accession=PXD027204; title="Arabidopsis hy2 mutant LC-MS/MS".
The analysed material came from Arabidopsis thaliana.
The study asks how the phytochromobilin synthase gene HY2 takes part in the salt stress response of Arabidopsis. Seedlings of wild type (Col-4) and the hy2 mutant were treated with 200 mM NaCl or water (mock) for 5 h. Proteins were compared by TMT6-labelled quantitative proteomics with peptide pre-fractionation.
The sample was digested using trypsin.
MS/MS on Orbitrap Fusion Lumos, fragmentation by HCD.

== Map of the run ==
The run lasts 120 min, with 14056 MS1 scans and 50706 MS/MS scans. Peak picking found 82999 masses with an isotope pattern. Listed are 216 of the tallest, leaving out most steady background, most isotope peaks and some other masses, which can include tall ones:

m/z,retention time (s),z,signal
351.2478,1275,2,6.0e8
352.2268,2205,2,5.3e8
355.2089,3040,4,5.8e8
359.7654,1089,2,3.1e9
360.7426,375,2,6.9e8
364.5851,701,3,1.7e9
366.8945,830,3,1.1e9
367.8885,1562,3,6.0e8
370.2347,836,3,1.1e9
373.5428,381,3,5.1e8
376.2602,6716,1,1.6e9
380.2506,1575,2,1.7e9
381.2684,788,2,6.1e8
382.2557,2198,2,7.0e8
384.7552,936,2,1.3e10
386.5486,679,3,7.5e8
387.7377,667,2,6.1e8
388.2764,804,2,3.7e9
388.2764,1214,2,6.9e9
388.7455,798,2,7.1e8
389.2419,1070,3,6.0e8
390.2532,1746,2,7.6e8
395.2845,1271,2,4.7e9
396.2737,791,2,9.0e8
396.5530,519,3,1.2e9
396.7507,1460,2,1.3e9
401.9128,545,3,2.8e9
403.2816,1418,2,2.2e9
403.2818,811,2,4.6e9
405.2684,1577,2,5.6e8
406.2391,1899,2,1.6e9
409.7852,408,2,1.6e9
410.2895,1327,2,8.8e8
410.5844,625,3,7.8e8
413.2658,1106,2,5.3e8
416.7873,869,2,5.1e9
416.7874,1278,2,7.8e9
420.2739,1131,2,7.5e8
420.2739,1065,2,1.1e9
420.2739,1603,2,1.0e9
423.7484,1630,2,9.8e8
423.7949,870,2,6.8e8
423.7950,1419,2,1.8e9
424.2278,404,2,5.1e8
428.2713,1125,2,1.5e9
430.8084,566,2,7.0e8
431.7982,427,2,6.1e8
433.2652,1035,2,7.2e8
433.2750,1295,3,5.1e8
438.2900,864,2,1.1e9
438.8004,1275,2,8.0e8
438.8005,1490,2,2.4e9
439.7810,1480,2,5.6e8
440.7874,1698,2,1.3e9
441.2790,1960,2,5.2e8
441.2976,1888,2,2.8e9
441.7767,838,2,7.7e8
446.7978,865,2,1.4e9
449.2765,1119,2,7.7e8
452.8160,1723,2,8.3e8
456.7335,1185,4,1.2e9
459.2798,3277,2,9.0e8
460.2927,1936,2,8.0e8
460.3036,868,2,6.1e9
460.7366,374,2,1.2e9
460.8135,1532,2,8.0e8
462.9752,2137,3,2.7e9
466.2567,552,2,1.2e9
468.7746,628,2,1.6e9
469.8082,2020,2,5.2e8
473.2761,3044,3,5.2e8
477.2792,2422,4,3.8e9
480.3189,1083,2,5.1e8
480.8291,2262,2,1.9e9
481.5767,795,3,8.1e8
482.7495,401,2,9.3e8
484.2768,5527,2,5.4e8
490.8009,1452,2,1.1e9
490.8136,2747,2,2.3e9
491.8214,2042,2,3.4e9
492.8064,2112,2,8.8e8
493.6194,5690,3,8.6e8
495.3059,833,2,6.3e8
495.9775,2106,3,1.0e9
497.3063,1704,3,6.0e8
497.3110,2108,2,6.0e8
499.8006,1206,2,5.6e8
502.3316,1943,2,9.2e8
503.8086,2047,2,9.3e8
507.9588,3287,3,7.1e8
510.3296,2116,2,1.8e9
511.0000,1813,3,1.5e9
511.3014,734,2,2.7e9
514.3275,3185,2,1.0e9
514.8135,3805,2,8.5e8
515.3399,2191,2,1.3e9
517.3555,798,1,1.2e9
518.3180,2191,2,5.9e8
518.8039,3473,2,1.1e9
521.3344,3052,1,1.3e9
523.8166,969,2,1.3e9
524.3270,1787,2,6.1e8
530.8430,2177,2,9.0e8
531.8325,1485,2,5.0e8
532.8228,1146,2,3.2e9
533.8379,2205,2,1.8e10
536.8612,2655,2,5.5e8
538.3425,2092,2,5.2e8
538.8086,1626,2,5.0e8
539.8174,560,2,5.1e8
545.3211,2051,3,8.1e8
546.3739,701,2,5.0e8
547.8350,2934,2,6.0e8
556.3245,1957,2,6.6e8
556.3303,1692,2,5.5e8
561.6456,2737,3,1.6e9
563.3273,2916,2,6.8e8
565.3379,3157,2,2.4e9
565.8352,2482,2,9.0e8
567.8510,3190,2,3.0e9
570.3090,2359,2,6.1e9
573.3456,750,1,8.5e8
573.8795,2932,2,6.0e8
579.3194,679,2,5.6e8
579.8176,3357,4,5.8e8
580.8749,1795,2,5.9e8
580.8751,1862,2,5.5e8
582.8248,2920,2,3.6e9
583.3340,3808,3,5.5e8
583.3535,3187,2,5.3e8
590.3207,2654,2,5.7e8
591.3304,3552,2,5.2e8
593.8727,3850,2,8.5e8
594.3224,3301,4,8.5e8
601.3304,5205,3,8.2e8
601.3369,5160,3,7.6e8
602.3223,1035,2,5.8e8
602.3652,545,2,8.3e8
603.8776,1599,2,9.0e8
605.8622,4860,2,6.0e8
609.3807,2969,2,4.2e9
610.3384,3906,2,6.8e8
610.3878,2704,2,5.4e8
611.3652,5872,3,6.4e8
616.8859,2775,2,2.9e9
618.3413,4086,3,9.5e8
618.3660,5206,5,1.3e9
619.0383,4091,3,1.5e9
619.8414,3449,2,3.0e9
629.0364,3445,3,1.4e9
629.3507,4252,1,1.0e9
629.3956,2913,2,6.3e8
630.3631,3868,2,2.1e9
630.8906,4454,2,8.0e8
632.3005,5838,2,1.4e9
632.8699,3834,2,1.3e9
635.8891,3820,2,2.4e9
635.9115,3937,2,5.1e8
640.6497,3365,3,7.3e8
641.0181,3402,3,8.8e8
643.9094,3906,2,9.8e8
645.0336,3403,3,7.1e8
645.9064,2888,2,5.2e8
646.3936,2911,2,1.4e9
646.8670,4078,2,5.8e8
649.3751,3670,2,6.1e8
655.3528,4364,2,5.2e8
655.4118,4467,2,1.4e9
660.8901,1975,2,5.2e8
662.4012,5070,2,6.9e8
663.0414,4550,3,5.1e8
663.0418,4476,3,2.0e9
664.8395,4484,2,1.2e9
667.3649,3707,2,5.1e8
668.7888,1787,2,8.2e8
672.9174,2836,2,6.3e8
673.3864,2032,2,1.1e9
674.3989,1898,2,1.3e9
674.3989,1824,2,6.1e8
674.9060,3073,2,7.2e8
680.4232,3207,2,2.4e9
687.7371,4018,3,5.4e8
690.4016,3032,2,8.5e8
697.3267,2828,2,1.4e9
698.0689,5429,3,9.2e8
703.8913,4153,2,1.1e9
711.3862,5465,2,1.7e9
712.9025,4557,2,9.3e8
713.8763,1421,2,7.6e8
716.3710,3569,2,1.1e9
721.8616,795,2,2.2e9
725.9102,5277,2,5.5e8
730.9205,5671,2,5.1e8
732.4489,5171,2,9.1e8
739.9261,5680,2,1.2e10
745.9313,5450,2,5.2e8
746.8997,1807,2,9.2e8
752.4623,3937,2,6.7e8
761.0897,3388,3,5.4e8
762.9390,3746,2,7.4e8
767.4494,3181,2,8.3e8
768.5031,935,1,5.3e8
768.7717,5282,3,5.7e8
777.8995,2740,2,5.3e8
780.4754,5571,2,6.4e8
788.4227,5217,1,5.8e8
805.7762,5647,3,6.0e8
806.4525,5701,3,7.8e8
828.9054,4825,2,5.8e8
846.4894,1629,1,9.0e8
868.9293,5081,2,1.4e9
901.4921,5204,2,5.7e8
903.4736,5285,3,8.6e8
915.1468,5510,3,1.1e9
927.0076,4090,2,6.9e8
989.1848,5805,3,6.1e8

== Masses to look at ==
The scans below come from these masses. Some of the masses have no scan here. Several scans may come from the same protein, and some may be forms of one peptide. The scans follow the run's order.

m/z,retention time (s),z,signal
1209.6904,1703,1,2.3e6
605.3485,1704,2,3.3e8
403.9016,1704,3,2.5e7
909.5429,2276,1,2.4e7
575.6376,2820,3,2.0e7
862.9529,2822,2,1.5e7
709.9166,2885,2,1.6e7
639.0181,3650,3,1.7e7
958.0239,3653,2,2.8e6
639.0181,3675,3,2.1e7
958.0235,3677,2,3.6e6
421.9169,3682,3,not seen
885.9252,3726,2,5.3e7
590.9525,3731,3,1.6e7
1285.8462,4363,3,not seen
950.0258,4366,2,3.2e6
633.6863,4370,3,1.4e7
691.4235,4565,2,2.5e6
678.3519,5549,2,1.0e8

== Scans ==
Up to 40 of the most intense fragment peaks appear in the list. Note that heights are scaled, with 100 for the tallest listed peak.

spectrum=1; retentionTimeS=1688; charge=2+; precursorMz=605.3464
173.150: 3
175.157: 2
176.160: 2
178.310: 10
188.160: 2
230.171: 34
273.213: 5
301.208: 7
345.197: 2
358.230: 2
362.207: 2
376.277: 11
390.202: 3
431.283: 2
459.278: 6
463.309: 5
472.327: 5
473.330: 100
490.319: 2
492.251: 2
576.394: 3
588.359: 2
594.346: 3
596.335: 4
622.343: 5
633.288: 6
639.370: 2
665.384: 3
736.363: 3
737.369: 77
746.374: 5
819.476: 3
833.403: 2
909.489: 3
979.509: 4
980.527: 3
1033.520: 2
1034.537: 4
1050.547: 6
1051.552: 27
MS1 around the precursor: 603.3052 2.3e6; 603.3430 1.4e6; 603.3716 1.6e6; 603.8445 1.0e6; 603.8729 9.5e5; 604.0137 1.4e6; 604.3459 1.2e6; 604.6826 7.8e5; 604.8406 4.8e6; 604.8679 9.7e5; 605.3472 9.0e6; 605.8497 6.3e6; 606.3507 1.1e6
Fragment annotation: 376.277 [y1 +K(tmt)], 473.330 [y2 +P], 588.359 [y3 +D], 909.489 [y6 +GTY], 301.208 [b1 +(tmt)-A], 358.230 [b2 +G], 459.278 [b3 +T], 622.343 [b4 +Y], 737.369 [b5 +D], 273.213 [a1], 431.283 [a3], 594.346 [a4], 230.171 [intact tag]
Top hit: (tmt)-AGTYDPK(tmt)
Probability: 99%
Runners-up: none
From: Malate dehydrogenase 2, peroxisomal (PMDH2, Q9ZP05)

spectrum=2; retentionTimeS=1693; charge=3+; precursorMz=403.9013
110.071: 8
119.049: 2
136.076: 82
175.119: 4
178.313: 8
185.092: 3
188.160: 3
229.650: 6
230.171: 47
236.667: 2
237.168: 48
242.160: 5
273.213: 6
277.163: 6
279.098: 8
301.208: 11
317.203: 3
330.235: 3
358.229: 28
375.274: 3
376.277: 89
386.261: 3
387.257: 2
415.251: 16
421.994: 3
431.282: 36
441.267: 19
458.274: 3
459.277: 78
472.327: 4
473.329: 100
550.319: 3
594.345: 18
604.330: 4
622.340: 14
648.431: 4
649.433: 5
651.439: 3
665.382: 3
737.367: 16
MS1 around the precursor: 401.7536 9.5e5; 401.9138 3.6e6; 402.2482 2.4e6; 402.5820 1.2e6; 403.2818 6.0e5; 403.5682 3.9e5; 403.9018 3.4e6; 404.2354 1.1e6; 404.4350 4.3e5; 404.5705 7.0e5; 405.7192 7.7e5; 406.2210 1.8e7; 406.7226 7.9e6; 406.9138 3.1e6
Same neutral mass as scan 1, in a different charge state and at about the same time. Shared peaks include that scan's b1, b2, b3, b4, b5, y1 and y2.
Fragment annotation: 376.277 [y1 +K(tmt)], 473.329 [y2 +P], 237.168 [y2++], 301.208 [b1 +(tmt)-A], 358.229 [b2 +G], 459.277 [b3 +T], 622.340 [b4 +Y], 737.367 [b5 +D], 441.267 [b3-H2O], 604.330 [b4-H2O], 273.213 [a1], 330.235 [a2], 431.282 [a3], 594.345 [a4], 279.098 [internal YD], 136.076 [immonium Y], 230.171 [intact tag]
Top hit: (tmt)-AGTYDPK(tmt)
Probability: 99%
Runners-up: none
From: Malate dehydrogenase 2, peroxisomal (PMDH2, Q9ZP05)

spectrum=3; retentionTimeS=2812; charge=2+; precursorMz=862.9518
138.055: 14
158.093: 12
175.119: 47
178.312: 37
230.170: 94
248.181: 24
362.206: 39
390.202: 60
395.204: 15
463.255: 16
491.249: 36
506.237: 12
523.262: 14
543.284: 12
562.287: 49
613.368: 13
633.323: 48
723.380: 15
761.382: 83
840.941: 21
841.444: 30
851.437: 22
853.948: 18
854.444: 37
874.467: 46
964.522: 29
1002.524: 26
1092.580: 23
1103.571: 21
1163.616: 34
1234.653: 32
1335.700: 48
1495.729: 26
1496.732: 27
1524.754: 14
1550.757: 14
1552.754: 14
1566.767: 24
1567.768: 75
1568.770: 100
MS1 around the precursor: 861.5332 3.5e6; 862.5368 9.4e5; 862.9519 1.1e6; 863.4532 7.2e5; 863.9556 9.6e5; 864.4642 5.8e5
Fragment annotation: 175.119 [y1 +R], 395.204 [y3 +GY], 523.262 [y4 +Q], 723.380 [y6 +TV], 851.437 [y7 +Q], 964.522 [y8 +L], 1092.580 [y9 +Q], 1163.616 [y10 +A], 1234.653 [y11 +A], 1335.700 [y12 +T], 390.202 [b1 +(tmt)-C(cam)], 491.249 [b2 +T], 562.287 [b3 +A], 633.323 [b4 +A], 761.382 [b5 +Q], 874.467 [b6 +L], 1002.524 [b7 +Q], 1103.571 [b8 +T], 158.093 [y1-NH3], 506.237 [y4-NH3], 362.206 [a1], 463.255 [a2], 853.948 [precursor-H2O++], 854.444 [precursor-NH3++], 230.170 [intact tag]
Top hit: (tmt)-C(cam)TAAQLQTVQGYR
Probability: 99%
Runners-up: none
From: Pectin acetylesterase 11 (PAE11, Q9FH82)

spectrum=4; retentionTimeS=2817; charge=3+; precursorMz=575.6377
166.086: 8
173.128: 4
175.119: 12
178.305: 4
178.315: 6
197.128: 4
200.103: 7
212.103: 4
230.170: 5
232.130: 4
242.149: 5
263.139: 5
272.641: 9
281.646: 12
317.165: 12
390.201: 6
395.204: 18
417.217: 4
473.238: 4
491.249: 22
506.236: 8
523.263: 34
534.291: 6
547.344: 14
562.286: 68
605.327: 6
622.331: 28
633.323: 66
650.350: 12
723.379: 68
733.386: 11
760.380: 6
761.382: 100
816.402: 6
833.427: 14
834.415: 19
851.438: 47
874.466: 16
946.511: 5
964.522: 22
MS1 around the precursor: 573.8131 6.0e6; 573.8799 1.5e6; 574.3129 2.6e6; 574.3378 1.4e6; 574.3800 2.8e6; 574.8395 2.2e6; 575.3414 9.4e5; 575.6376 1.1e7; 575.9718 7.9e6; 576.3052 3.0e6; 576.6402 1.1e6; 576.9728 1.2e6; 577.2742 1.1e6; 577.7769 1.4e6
The same neutral mass as scan 3, in a different charge state and at about the same time. The peaks in common include that scan's b5, b6, y1, y3, y4, y6, y7 and y8.
Fragment annotation: 175.119 [y1 +R], 395.204 [y3 +GY], 523.263 [y4 +Q], 622.331 [y5 +V], 723.379 [y6 +T], 851.438 [y7 +Q], 964.522 [y8 +L], 390.201 [b1 +(tmt)-C(cam)], 491.249 [b2 +T], 562.286 [b3 +A], 633.323 [b4 +A], 761.382 [b5 +Q], 874.466 [b6 +L], 506.236 [y4-NH3], 833.427 [y7-H2O], 834.415 [y7-NH3], 417.217 [y7-H2O++], 946.511 [y8-H2O], 473.238 [b2-H2O], 534.291 [a3], 605.327 [a4], 733.386 [a5], 200.103 [internal AQ], 242.149 [internal QL], 230.170 [intact tag]
Top hit: (tmt)-C(cam)TAAQLQTVQGYR
Probability: 99%
Runners-up: none
From: Pectin acetylesterase 11 (PAE11, Q9FH82)

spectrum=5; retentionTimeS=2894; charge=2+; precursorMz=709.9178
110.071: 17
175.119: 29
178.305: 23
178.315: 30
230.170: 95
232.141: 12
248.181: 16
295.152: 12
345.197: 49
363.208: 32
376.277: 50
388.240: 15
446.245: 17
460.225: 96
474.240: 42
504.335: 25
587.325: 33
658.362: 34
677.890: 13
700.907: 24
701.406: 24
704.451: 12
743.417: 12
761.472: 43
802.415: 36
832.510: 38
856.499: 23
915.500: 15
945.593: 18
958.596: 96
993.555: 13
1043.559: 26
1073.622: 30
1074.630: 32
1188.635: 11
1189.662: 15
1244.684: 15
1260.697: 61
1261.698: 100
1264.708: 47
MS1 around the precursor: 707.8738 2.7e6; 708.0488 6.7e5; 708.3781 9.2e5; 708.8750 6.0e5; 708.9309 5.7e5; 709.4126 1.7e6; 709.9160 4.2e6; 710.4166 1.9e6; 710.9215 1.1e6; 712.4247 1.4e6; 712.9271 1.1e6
Fragment annotation: 376.277 [y1 +K(tmt)], 504.335 [y2 +Q], 704.451 [y4 +SI], 761.472 [y5 +G], 832.510 [y6 +A], 945.593 [y7 +L], 1074.630 [y8 +E], 345.197 [b1 +(tmt)-D], 474.240 [b2 +E], 587.325 [b3 +L], 658.362 [b4 +A], 802.415 [b6 +GS], 915.500 [b7 +I], 1043.559 [b8 +Q], 446.245 [a2], 700.907 [precursor-H2O++], 701.406 [precursor-NH3++], 230.170 [intact tag]
Top hit: (tmt)-DELAGSIQK(tmt)
Probability: 99%
Runners-up: none
From: Malate dehydrogenase 2, peroxisomal (PMDH2, Q9ZP05)

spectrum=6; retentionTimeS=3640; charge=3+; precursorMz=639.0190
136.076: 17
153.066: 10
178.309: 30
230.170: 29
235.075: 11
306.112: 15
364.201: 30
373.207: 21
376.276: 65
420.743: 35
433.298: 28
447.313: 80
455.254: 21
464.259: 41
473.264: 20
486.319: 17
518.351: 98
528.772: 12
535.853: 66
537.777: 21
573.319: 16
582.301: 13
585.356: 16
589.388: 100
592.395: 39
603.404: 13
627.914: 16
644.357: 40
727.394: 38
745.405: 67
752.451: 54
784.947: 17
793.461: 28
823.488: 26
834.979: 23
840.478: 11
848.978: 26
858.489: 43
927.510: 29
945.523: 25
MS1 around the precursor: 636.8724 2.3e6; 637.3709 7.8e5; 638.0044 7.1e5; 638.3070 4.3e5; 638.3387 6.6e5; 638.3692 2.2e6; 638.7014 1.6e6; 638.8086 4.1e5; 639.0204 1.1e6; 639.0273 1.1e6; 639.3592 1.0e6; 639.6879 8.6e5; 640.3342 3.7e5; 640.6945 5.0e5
Fragment annotation: 376.276 [y1 +K(tmt)], 447.313 [y2 +A], 518.351 [y3 +A], 589.388 [y4 +A], 752.451 [y5 +Y], 823.488 [y6 +A], 573.319 [b5], 644.357 [b6 +A], 745.405 [b7 +T], 858.489 [b8 +L], 945.523 [b9 +S], 727.394 [b7-H2O], 840.478 [b8-H2O], 927.510 [b9-H2O], 235.075 [internal SM(ox)], 306.112 [internal SM(ox)A], 373.207 [internal SATL], 136.076 [immonium Y], 230.170 [intact tag]
Top hit: (tmt)-AGAGSATLSM(ox)AYAAAK(tmt)
Probability: 99%
Runners-up: none
From: Malate dehydrogenase 2, peroxisomal (PMDH2, Q9ZP05)

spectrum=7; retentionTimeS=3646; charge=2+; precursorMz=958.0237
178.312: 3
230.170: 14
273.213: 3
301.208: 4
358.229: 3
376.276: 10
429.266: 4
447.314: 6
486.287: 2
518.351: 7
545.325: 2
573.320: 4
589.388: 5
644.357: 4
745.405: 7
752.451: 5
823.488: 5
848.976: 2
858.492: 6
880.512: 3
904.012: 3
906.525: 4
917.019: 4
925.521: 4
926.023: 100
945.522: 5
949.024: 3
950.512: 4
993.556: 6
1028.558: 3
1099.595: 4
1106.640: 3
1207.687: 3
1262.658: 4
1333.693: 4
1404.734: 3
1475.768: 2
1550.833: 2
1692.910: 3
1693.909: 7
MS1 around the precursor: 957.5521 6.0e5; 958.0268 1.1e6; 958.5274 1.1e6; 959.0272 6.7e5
The same neutral mass as scan 6, at another charge and at about the same time. The peaks in common include scan 6's b8, b9, y1, y2, y3, y4, y5 and y6.
Fragment annotation: 376.276 [y1 +K(tmt)], 447.314 [y2 +A], 518.351 [y3 +A], 589.388 [y4 +A], 752.451 [y5 +Y], 823.488 [y6 +A], 301.208 [b1 +(tmt)-A], 358.229 [b2 +G], 429.266 [b3 +A], 486.287 [b4 +G], 573.320 [b5 +S], 644.357 [b6 +A], 745.405 [b7 +T], 858.492 [b8 +L], 945.522 [b9 +S], 906.525 [y7-CH4SO], 993.556 [y8-CH4SO], 1106.640 [y9-CH4SO], 1207.687 [y10-CH4SO], 1550.833 [y15-CH4SO], 1028.558 [b10-CH4SO], 1099.595 [b11-CH4SO], 1262.658 [b12-CH4SO], 1333.693 [b13-CH4SO], 1404.734 [b14-CH4SO], 1475.768 [b15-CH4SO], 273.213 [a1], 545.325 [a5], 926.023 [precursor-CH4SO++], 949.024 [precursor-H2O++], 230.170 [intact tag]
Top hit: (tmt)-AGAGSATLSM(ox)AYAAAK(tmt)
Probability: 99%
Runners-up: none
From: Malate dehydrogenase 2, peroxisomal (PMDH2, Q9ZP05)

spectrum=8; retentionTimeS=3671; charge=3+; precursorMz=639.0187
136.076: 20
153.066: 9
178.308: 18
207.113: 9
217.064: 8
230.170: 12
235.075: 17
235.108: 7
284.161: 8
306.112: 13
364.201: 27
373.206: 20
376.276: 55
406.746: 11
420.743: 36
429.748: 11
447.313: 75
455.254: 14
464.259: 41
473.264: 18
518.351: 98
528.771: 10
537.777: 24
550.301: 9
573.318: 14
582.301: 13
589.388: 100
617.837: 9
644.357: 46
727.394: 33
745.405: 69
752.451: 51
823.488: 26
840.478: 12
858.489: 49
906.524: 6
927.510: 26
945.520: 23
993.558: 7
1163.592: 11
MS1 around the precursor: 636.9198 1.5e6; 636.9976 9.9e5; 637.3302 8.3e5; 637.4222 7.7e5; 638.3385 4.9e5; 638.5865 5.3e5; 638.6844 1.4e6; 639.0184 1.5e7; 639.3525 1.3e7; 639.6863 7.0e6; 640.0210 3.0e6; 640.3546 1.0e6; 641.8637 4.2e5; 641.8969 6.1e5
Same precursor as scan 6. Recurring here: that scan's b8, b9, y1, y2, y3, y4, y5 and y6.
Fragment annotation: 376.276 [y1 +K(tmt)], 447.313 [y2 +A], 518.351 [y3 +A], 589.388 [y4 +A], 752.451 [y5 +Y], 823.488 [y6 +A], 573.318 [b5], 644.357 [b6 +A], 745.405 [b7 +T], 858.489 [b8 +L], 945.520 [b9 +S], 1163.592 [b11 +M(ox)A], 906.524 [y7-CH4SO], 993.558 [y8-CH4SO], 727.394 [b7-H2O], 840.478 [b8-H2O], 927.510 [b9-H2O], 207.113 [internal AY-CO], 217.064 [internal SM(ox)-H2O], 235.075 [internal SM(ox)], 235.108 [internal AY], 306.112 [internal SM(ox)A], 373.206 [internal SATL], 136.076 [immonium Y], 230.170 [intact tag]
Top hit: (tmt)-AGAGSATLSM(ox)AYAAAK(tmt)
Probability: 99%
Runners-up: none
From: Malate dehydrogenase 2, peroxisomal (PMDH2, Q9ZP05)

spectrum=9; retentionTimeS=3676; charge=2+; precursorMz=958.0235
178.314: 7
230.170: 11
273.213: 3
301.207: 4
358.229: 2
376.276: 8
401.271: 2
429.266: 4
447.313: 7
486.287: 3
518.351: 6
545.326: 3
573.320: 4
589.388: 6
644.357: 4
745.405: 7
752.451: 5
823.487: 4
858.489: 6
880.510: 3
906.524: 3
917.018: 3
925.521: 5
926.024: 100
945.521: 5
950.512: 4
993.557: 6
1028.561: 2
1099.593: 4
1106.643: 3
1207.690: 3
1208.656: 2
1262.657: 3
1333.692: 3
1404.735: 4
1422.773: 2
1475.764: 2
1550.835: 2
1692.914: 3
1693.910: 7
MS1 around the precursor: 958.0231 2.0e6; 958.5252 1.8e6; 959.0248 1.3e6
The same precursor as scan 7. The peaks in common include that scan's b8, b9, y1, y2, y3, y4, y5 and y6.
Fragment annotation: 376.276 [y1 +K(tmt)], 447.313 [y2 +A], 518.351 [y3 +A], 589.388 [y4 +A], 752.451 [y5 +Y], 823.487 [y6 +A], 301.207 [b1 +(tmt)-A], 358.229 [b2 +G], 429.266 [b3 +A], 486.287 [b4 +G], 573.320 [b5 +S], 644.357 [b6 +A], 745.405 [b7 +T], 858.489 [b8 +L], 945.521 [b9 +S], 906.524 [y7-CH4SO], 993.557 [y8-CH4SO], 1106.643 [y9-CH4SO], 1207.690 [y10-CH4SO], 1422.773 [y13-CH4SO], 1550.835 [y15-CH4SO], 1028.561 [b10-CH4SO], 1099.593 [b11-CH4SO], 1262.657 [b12-CH4SO], 1333.692 [b13-CH4SO], 1404.735 [b14-CH4SO], 1475.764 [b15-CH4SO], 273.213 [a1], 401.271 [a3], 545.326 [a5], 926.024 [precursor-CH4SO++], 230.170 [intact tag]
Top hit: (tmt)-AGAGSATLSM(ox)AYAAAK(tmt)
Probability: 99%
Runners-up: none
From: Malate dehydrogenase 2, peroxisomal (PMDH2, Q9ZP05)

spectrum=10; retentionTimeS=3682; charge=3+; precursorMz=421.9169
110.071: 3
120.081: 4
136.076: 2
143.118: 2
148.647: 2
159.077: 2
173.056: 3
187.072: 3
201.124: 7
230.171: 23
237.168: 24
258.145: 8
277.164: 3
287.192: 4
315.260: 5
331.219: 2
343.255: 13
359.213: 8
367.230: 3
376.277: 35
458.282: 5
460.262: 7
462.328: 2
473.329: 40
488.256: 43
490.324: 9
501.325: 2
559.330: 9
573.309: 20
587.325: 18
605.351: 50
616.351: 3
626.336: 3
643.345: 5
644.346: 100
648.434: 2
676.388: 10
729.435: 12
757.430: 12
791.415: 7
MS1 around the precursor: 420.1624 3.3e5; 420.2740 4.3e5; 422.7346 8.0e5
Fragment annotation: 376.277 [y1 +K(tmt)], 473.329 [y2 +P], 237.168 [y2++], 343.255 [b1 +(tmt)-L], 490.324 [b2 +F], 605.351 [b3 +D], 676.388 [b4 +A], 791.415 [b5 +D], 315.260 [a1], 462.328 [a2], 120.081 [immonium F], 230.171 [intact tag]
Top hit: (tmt)-LFDADPK(tmt)
Probability: 90%
Runners-up: none
From: Glucan endo-1,3-beta-glucosidase 9 (At5g58480, Q9FGH4)

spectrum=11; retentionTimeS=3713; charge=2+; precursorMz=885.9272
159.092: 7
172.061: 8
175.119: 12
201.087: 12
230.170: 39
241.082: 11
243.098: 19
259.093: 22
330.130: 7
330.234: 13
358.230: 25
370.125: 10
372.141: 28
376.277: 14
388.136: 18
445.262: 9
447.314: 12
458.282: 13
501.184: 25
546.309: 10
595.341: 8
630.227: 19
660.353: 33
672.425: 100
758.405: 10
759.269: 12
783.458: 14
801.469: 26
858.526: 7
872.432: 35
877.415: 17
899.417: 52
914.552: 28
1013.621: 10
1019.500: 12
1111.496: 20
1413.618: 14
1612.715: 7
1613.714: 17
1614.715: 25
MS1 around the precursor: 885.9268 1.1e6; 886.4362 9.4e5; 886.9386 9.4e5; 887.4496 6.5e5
Fragment annotation: 175.119 [y1 +R], 899.417 [y6], 1111.496 [y8 +PD], 1413.618 [y11 +STN], 358.230 [b1 +(tmt)-Q], 445.262 [b2 +S], 546.309 [b3 +T], 660.353 [b4 +N], 872.432 [b6 +PD], 1019.500 [b7 +F], 330.234 [a1], 877.415 [precursor-NH3++], 159.092 [immonium W], 230.170 [intact tag]
Top hit: (tmt)-QSTNPDFYNWNR
Probability: 99%
Runners-up: none
From: Pectin acetylesterase 11 (PAE11, Q9FH82) (or a close relative)

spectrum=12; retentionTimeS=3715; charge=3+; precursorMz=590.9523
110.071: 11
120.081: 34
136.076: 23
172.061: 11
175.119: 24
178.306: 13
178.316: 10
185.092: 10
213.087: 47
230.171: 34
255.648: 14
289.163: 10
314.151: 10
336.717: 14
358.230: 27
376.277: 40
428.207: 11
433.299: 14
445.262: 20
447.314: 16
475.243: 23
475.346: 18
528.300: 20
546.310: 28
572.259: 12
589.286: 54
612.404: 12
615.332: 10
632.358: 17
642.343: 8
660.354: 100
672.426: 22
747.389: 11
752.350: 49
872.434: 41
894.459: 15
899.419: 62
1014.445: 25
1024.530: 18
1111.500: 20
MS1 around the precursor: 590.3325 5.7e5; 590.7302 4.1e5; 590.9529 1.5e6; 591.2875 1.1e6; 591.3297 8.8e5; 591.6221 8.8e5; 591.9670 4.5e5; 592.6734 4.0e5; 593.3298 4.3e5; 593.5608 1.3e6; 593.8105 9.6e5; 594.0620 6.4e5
The same neutral mass as scan 11, in a different charge state and at about the same time. Shared peaks include scan 11's b1, b2, b3, b4, b6, y1, y6 and y8.
Fragment annotation: 175.119 [y1 +R], 289.163 [y2 +N], 475.243 [y3 +W], 589.286 [y4 +N], 752.350 [y5 +Y], 899.419 [y6 +F], 1014.445 [y7 +D], 1111.500 [y8 +P], 358.230 [b1 +(tmt)-Q], 445.262 [b2 +S], 546.310 [b3 +T], 660.354 [b4 +N], 872.434 [b6 +PD], 572.259 [y4-NH3], 528.300 [b3-H2O], 642.343 [b4-H2O], 632.358 [a4], 185.092 [internal PD-CO], 213.087 [internal PD], 120.081 [immonium F], 136.076 [immonium Y], 230.171 [intact tag]
Top hit: (tmt)-QSTNPDFYNWNR
Probability: 99%
Runners-up: none
From: Pectin acetylesterase 11 (PAE11, Q9FH82) (or a close relative)

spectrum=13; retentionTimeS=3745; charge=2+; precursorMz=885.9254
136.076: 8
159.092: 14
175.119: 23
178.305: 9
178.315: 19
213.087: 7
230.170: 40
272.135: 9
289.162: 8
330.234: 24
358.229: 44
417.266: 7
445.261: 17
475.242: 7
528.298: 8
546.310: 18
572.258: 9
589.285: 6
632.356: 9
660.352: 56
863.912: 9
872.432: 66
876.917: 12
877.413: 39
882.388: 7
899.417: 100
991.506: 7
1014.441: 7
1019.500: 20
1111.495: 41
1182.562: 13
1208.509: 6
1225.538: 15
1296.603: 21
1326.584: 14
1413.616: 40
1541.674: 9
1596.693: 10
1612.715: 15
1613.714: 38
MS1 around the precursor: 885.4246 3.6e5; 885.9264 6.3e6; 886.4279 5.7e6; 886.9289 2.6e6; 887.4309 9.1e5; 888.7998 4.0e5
The same neutral mass as scan 12, at another charge and at about the same time. Recurring here: scan 12's b6, y1, y2, y3, y4, y6, y7 and y8.
Fragment annotation: 175.119 [y1 +R], 289.162 [y2 +N], 475.242 [y3 +W], 589.285 [y4 +N], 899.417 [y6 +FY], 1014.441 [y7 +D], 1111.495 [y8 +P], 1225.538 [y9 +N], 1326.584 [y10 +T], 1413.616 [y11 +S], 358.229 [b1 +(tmt)-Q], 445.261 [b2 +S], 546.310 [b3 +T], 660.352 [b4 +N], 872.432 [b6 +PD], 1019.500 [b7 +F], 1182.562 [b8 +Y], 1296.603 [b9 +N], 272.135 [y2-NH3], 572.258 [y4-NH3], 882.388 [y6-NH3], 1208.509 [y9-NH3], 528.298 [b3-H2O], 330.234 [a1], 417.266 [a2], 632.356 [a4], 991.506 [a7], 876.917 [precursor-H2O++], 877.413 [precursor-NH3++], 213.087 [internal PD], 136.076 [immonium Y], 159.092 [immonium W], 230.170 [intact tag]
Top hit: (tmt)-QSTNPDFYNWNR
Probability: 99%
Runners-up: none
From: Pectin acetylesterase 11 (PAE11, Q9FH82) (or a close relative)

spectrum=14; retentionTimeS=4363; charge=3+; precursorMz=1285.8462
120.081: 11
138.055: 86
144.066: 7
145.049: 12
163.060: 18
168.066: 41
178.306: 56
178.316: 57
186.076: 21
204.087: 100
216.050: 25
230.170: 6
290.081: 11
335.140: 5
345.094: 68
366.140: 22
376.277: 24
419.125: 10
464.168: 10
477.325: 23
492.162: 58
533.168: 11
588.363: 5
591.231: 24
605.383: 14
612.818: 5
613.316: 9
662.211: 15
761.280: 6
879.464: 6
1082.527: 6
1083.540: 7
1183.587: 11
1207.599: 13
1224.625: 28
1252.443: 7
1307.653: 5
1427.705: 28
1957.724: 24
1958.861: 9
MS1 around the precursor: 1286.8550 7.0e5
Fragment annotation: no ion series assigned
Top hit: unassigned

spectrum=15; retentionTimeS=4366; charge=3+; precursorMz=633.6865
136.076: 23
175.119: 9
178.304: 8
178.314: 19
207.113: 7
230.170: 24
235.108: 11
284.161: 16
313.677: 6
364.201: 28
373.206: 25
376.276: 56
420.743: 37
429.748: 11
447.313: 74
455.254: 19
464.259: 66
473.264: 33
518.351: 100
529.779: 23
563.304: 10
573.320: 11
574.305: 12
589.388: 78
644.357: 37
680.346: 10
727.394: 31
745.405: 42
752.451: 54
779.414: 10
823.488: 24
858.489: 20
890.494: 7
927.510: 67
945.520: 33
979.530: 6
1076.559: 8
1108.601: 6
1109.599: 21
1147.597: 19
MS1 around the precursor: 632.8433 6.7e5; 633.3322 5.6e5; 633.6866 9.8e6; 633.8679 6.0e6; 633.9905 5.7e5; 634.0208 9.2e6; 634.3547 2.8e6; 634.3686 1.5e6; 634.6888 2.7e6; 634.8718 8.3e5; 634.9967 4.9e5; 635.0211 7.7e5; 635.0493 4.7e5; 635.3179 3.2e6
Against scan 9, the neutral mass is about 15.99 Da lighter. Recurring here: that scan's b8, b9, y1, y2, y3, y4, y5 and y6.
Fragment annotation: 376.276 [y1 +K(tmt)], 447.313 [y2 +A], 518.351 [y3 +A], 589.388 [y4 +A], 752.451 [y5 +Y], 823.488 [y6 +A], 573.320 [b5], 644.357 [b6 +A], 745.405 [b7 +T], 858.489 [b8 +L], 945.520 [b9 +S], 1076.559 [b10 +M], 1147.597 [b11 +A], 727.394 [b7-H2O], 927.510 [b9-H2O], 207.113 [internal AY-CO], 235.108 [internal AY], 373.206 [internal SATL], 136.076 [immonium Y], 230.170 [intact tag]
Top hit: (tmt)-AGAGSATLSMAYAAAK(tmt)
Probability: 99%
Runners-up: none
From: Malate dehydrogenase 2, peroxisomal (PMDH2, Q9ZP05)

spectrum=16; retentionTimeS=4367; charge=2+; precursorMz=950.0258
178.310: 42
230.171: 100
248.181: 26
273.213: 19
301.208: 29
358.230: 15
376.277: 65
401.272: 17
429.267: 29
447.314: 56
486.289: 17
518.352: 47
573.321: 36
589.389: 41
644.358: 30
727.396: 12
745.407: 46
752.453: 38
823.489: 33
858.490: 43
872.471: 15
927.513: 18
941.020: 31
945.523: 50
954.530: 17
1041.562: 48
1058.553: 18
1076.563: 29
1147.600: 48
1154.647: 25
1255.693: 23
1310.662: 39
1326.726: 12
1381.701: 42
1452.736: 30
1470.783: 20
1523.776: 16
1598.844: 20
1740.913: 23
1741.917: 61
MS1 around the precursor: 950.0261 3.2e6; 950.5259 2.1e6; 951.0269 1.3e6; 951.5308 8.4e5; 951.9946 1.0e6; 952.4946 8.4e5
Same neutral mass as scan 15, at another charge and at about the same time. Shared peaks include scan 15's b10, b11, y1, y2, y3, y4, y5 and y6.
Fragment annotation: 376.277 [y1 +K(tmt)], 447.314 [y2 +A], 518.352 [y3 +A], 589.389 [y4 +A], 752.453 [y5 +Y], 823.489 [y6 +A], 954.530 [y7 +M], 1041.562 [y8 +S], 1154.647 [y9 +L], 1255.693 [y10 +T], 1326.726 [y11 +A], 1470.783 [y13 +GS], 1598.844 [y15 +GA], 301.208 [b1 +(tmt)-A], 358.230 [b2 +G], 429.267 [b3 +A], 486.289 [b4 +G], 573.321 [b5 +S], 644.358 [b6 +A], 745.407 [b7 +T], 858.490 [b8 +L], 945.523 [b9 +S], 1076.563 [b10 +M], 1147.600 [b11 +A], 1310.662 [b12 +Y], 1381.701 [b13 +A], 1452.736 [b14 +A], 1523.776 [b15 +A], 727.396 [b7-H2O], 927.513 [b9-H2O], 1058.553 [b10-H2O], 273.213 [a1], 401.272 [a3], 941.020 [precursor-H2O++], 230.171 [intact tag]
Top hit: (tmt)-AGAGSATLSMAYAAAK(tmt)
Probability: 99%
Runners-up: none
From: Malate dehydrogenase 2, peroxisomal (PMDH2, Q9ZP05)

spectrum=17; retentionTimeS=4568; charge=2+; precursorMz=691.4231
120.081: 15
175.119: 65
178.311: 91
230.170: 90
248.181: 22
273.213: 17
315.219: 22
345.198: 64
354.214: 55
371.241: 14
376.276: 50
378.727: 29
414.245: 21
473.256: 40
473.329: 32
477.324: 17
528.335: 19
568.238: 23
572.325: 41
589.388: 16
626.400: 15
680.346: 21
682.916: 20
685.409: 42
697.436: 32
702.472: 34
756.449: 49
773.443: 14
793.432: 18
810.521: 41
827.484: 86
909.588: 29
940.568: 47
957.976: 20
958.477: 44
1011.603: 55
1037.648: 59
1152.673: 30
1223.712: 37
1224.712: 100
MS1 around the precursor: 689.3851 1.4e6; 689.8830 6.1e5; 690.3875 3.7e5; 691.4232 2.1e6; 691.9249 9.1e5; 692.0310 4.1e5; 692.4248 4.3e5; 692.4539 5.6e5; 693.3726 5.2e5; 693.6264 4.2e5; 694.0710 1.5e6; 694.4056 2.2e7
Fragment annotation: 175.119 [y1 +R], 371.241 [y3 +PV], 626.400 [y6 +ALA], 697.436 [y7 +A], 810.521 [y8 +L], 909.588 [y9 +V], 1037.648 [y10 +Q], 345.198 [b1 +(tmt)-D], 473.256 [b2 +Q], 572.325 [b3 +V], 685.409 [b4 +L], 756.449 [b5 +A], 827.484 [b6 +A], 940.568 [b7 +L], 1011.603 [b8 +A], 354.214 [y3-NH3], 682.916 [precursor-NH3++], 230.170 [intact tag]
Top hit: (tmt)-DQVLAALAPVR
Probability: 99%
Runners-up: none
From: Pectin acetylesterase 11 (PAE11, Q9FH82)

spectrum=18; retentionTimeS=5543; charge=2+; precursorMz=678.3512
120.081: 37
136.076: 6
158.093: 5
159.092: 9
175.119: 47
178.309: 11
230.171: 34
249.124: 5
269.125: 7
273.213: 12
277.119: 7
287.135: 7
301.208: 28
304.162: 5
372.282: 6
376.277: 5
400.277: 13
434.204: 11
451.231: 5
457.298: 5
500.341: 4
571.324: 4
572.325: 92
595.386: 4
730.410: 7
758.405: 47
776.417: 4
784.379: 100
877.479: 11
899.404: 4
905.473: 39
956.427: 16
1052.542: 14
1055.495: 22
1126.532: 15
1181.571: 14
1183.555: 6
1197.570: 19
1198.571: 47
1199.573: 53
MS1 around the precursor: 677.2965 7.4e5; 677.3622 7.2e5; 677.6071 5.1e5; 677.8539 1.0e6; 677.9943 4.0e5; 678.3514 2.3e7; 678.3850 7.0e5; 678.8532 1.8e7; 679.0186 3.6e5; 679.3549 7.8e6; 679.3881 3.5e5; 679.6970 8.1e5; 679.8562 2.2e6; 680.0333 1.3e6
Fragment annotation: 175.119 [y1 +R], 304.162 [y2 +E], 451.231 [y3 +F], 784.379 [y5 +WF], 899.404 [y6 +D], 956.427 [y7 +G], 1055.495 [y8 +V], 301.208 [b1 +(tmt)-A], 400.277 [b2 +V], 457.298 [b3 +G], 572.325 [b4 +D], 758.405 [b5 +W], 905.473 [b6 +F], 1052.542 [b7 +F], 158.093 [y1-NH3], 287.135 [y2-NH3], 434.204 [y3-NH3], 273.213 [a1], 372.282 [a2], 730.410 [a5], 877.479 [a6], 249.124 [internal FE-CO], 277.119 [internal FE], 120.081 [immonium F], 159.092 [immonium W], 230.171 [intact tag]
Top hit: (tmt)-AVGDWFFER
Probability: 99%
Runners-up: none
From: Pectin acetylesterase 11 (PAE11, Q9FH82)

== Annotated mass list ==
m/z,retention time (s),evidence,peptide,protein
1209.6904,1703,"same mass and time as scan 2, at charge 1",(tmt)-AGTYDPK(tmt),PMDH2
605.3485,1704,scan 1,(tmt)-AGTYDPK(tmt),PMDH2
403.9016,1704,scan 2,(tmt)-AGTYDPK(tmt),PMDH2
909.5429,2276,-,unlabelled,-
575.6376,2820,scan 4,(tmt)-C(cam)TAAQLQTVQGYR,PAE11
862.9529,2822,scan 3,(tmt)-C(cam)TAAQLQTVQGYR,PAE11
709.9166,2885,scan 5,(tmt)-DELAGSIQK(tmt),PMDH2
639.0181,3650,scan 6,(tmt)-AGAGSATLSM(ox)AYAAAK(tmt),PMDH2
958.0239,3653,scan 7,(tmt)-AGAGSATLSM(ox)AYAAAK(tmt),PMDH2
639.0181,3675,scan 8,(tmt)-AGAGSATLSM(ox)AYAAAK(tmt),PMDH2
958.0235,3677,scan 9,(tmt)-AGAGSATLSM(ox)AYAAAK(tmt),PMDH2
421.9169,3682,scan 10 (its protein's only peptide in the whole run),(tmt)-LFDADPK(tmt),At5g58480 (rests on one peptide)
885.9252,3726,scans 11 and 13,(tmt)-QSTNPDFYNWNR,PAE11 (or a close relative)
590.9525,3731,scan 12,(tmt)-QSTNPDFYNWNR,PAE11 (or a close relative)
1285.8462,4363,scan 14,unlabelled,-
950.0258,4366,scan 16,(tmt)-AGAGSATLSMAYAAAK(tmt),PMDH2
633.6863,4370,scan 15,(tmt)-AGAGSATLSMAYAAAK(tmt),PMDH2
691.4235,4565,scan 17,(tmt)-DQVLAALAPVR,PAE11
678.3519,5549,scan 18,(tmt)-AVGDWFFER,PAE11

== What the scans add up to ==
- Scans 1, 2, 5, 6, 7, 8, 9, 15 and 16: 3 peptides of Malate dehydrogenase 2, peroxisomal (PMDH2, Q9ZP05). These scans cover residues 176-182, 260-275 and 339-347 of its 354 residues.
- Scans 3, 4, 11, 12, 13, 17 and 18: 4 peptides of Pectin acetylesterase 11 (PAE11, Q9FH82). These scans cover residues 104-115, 296-319 and 359-367 of its 391 residues. 1 of the peptides could also come from a close relative.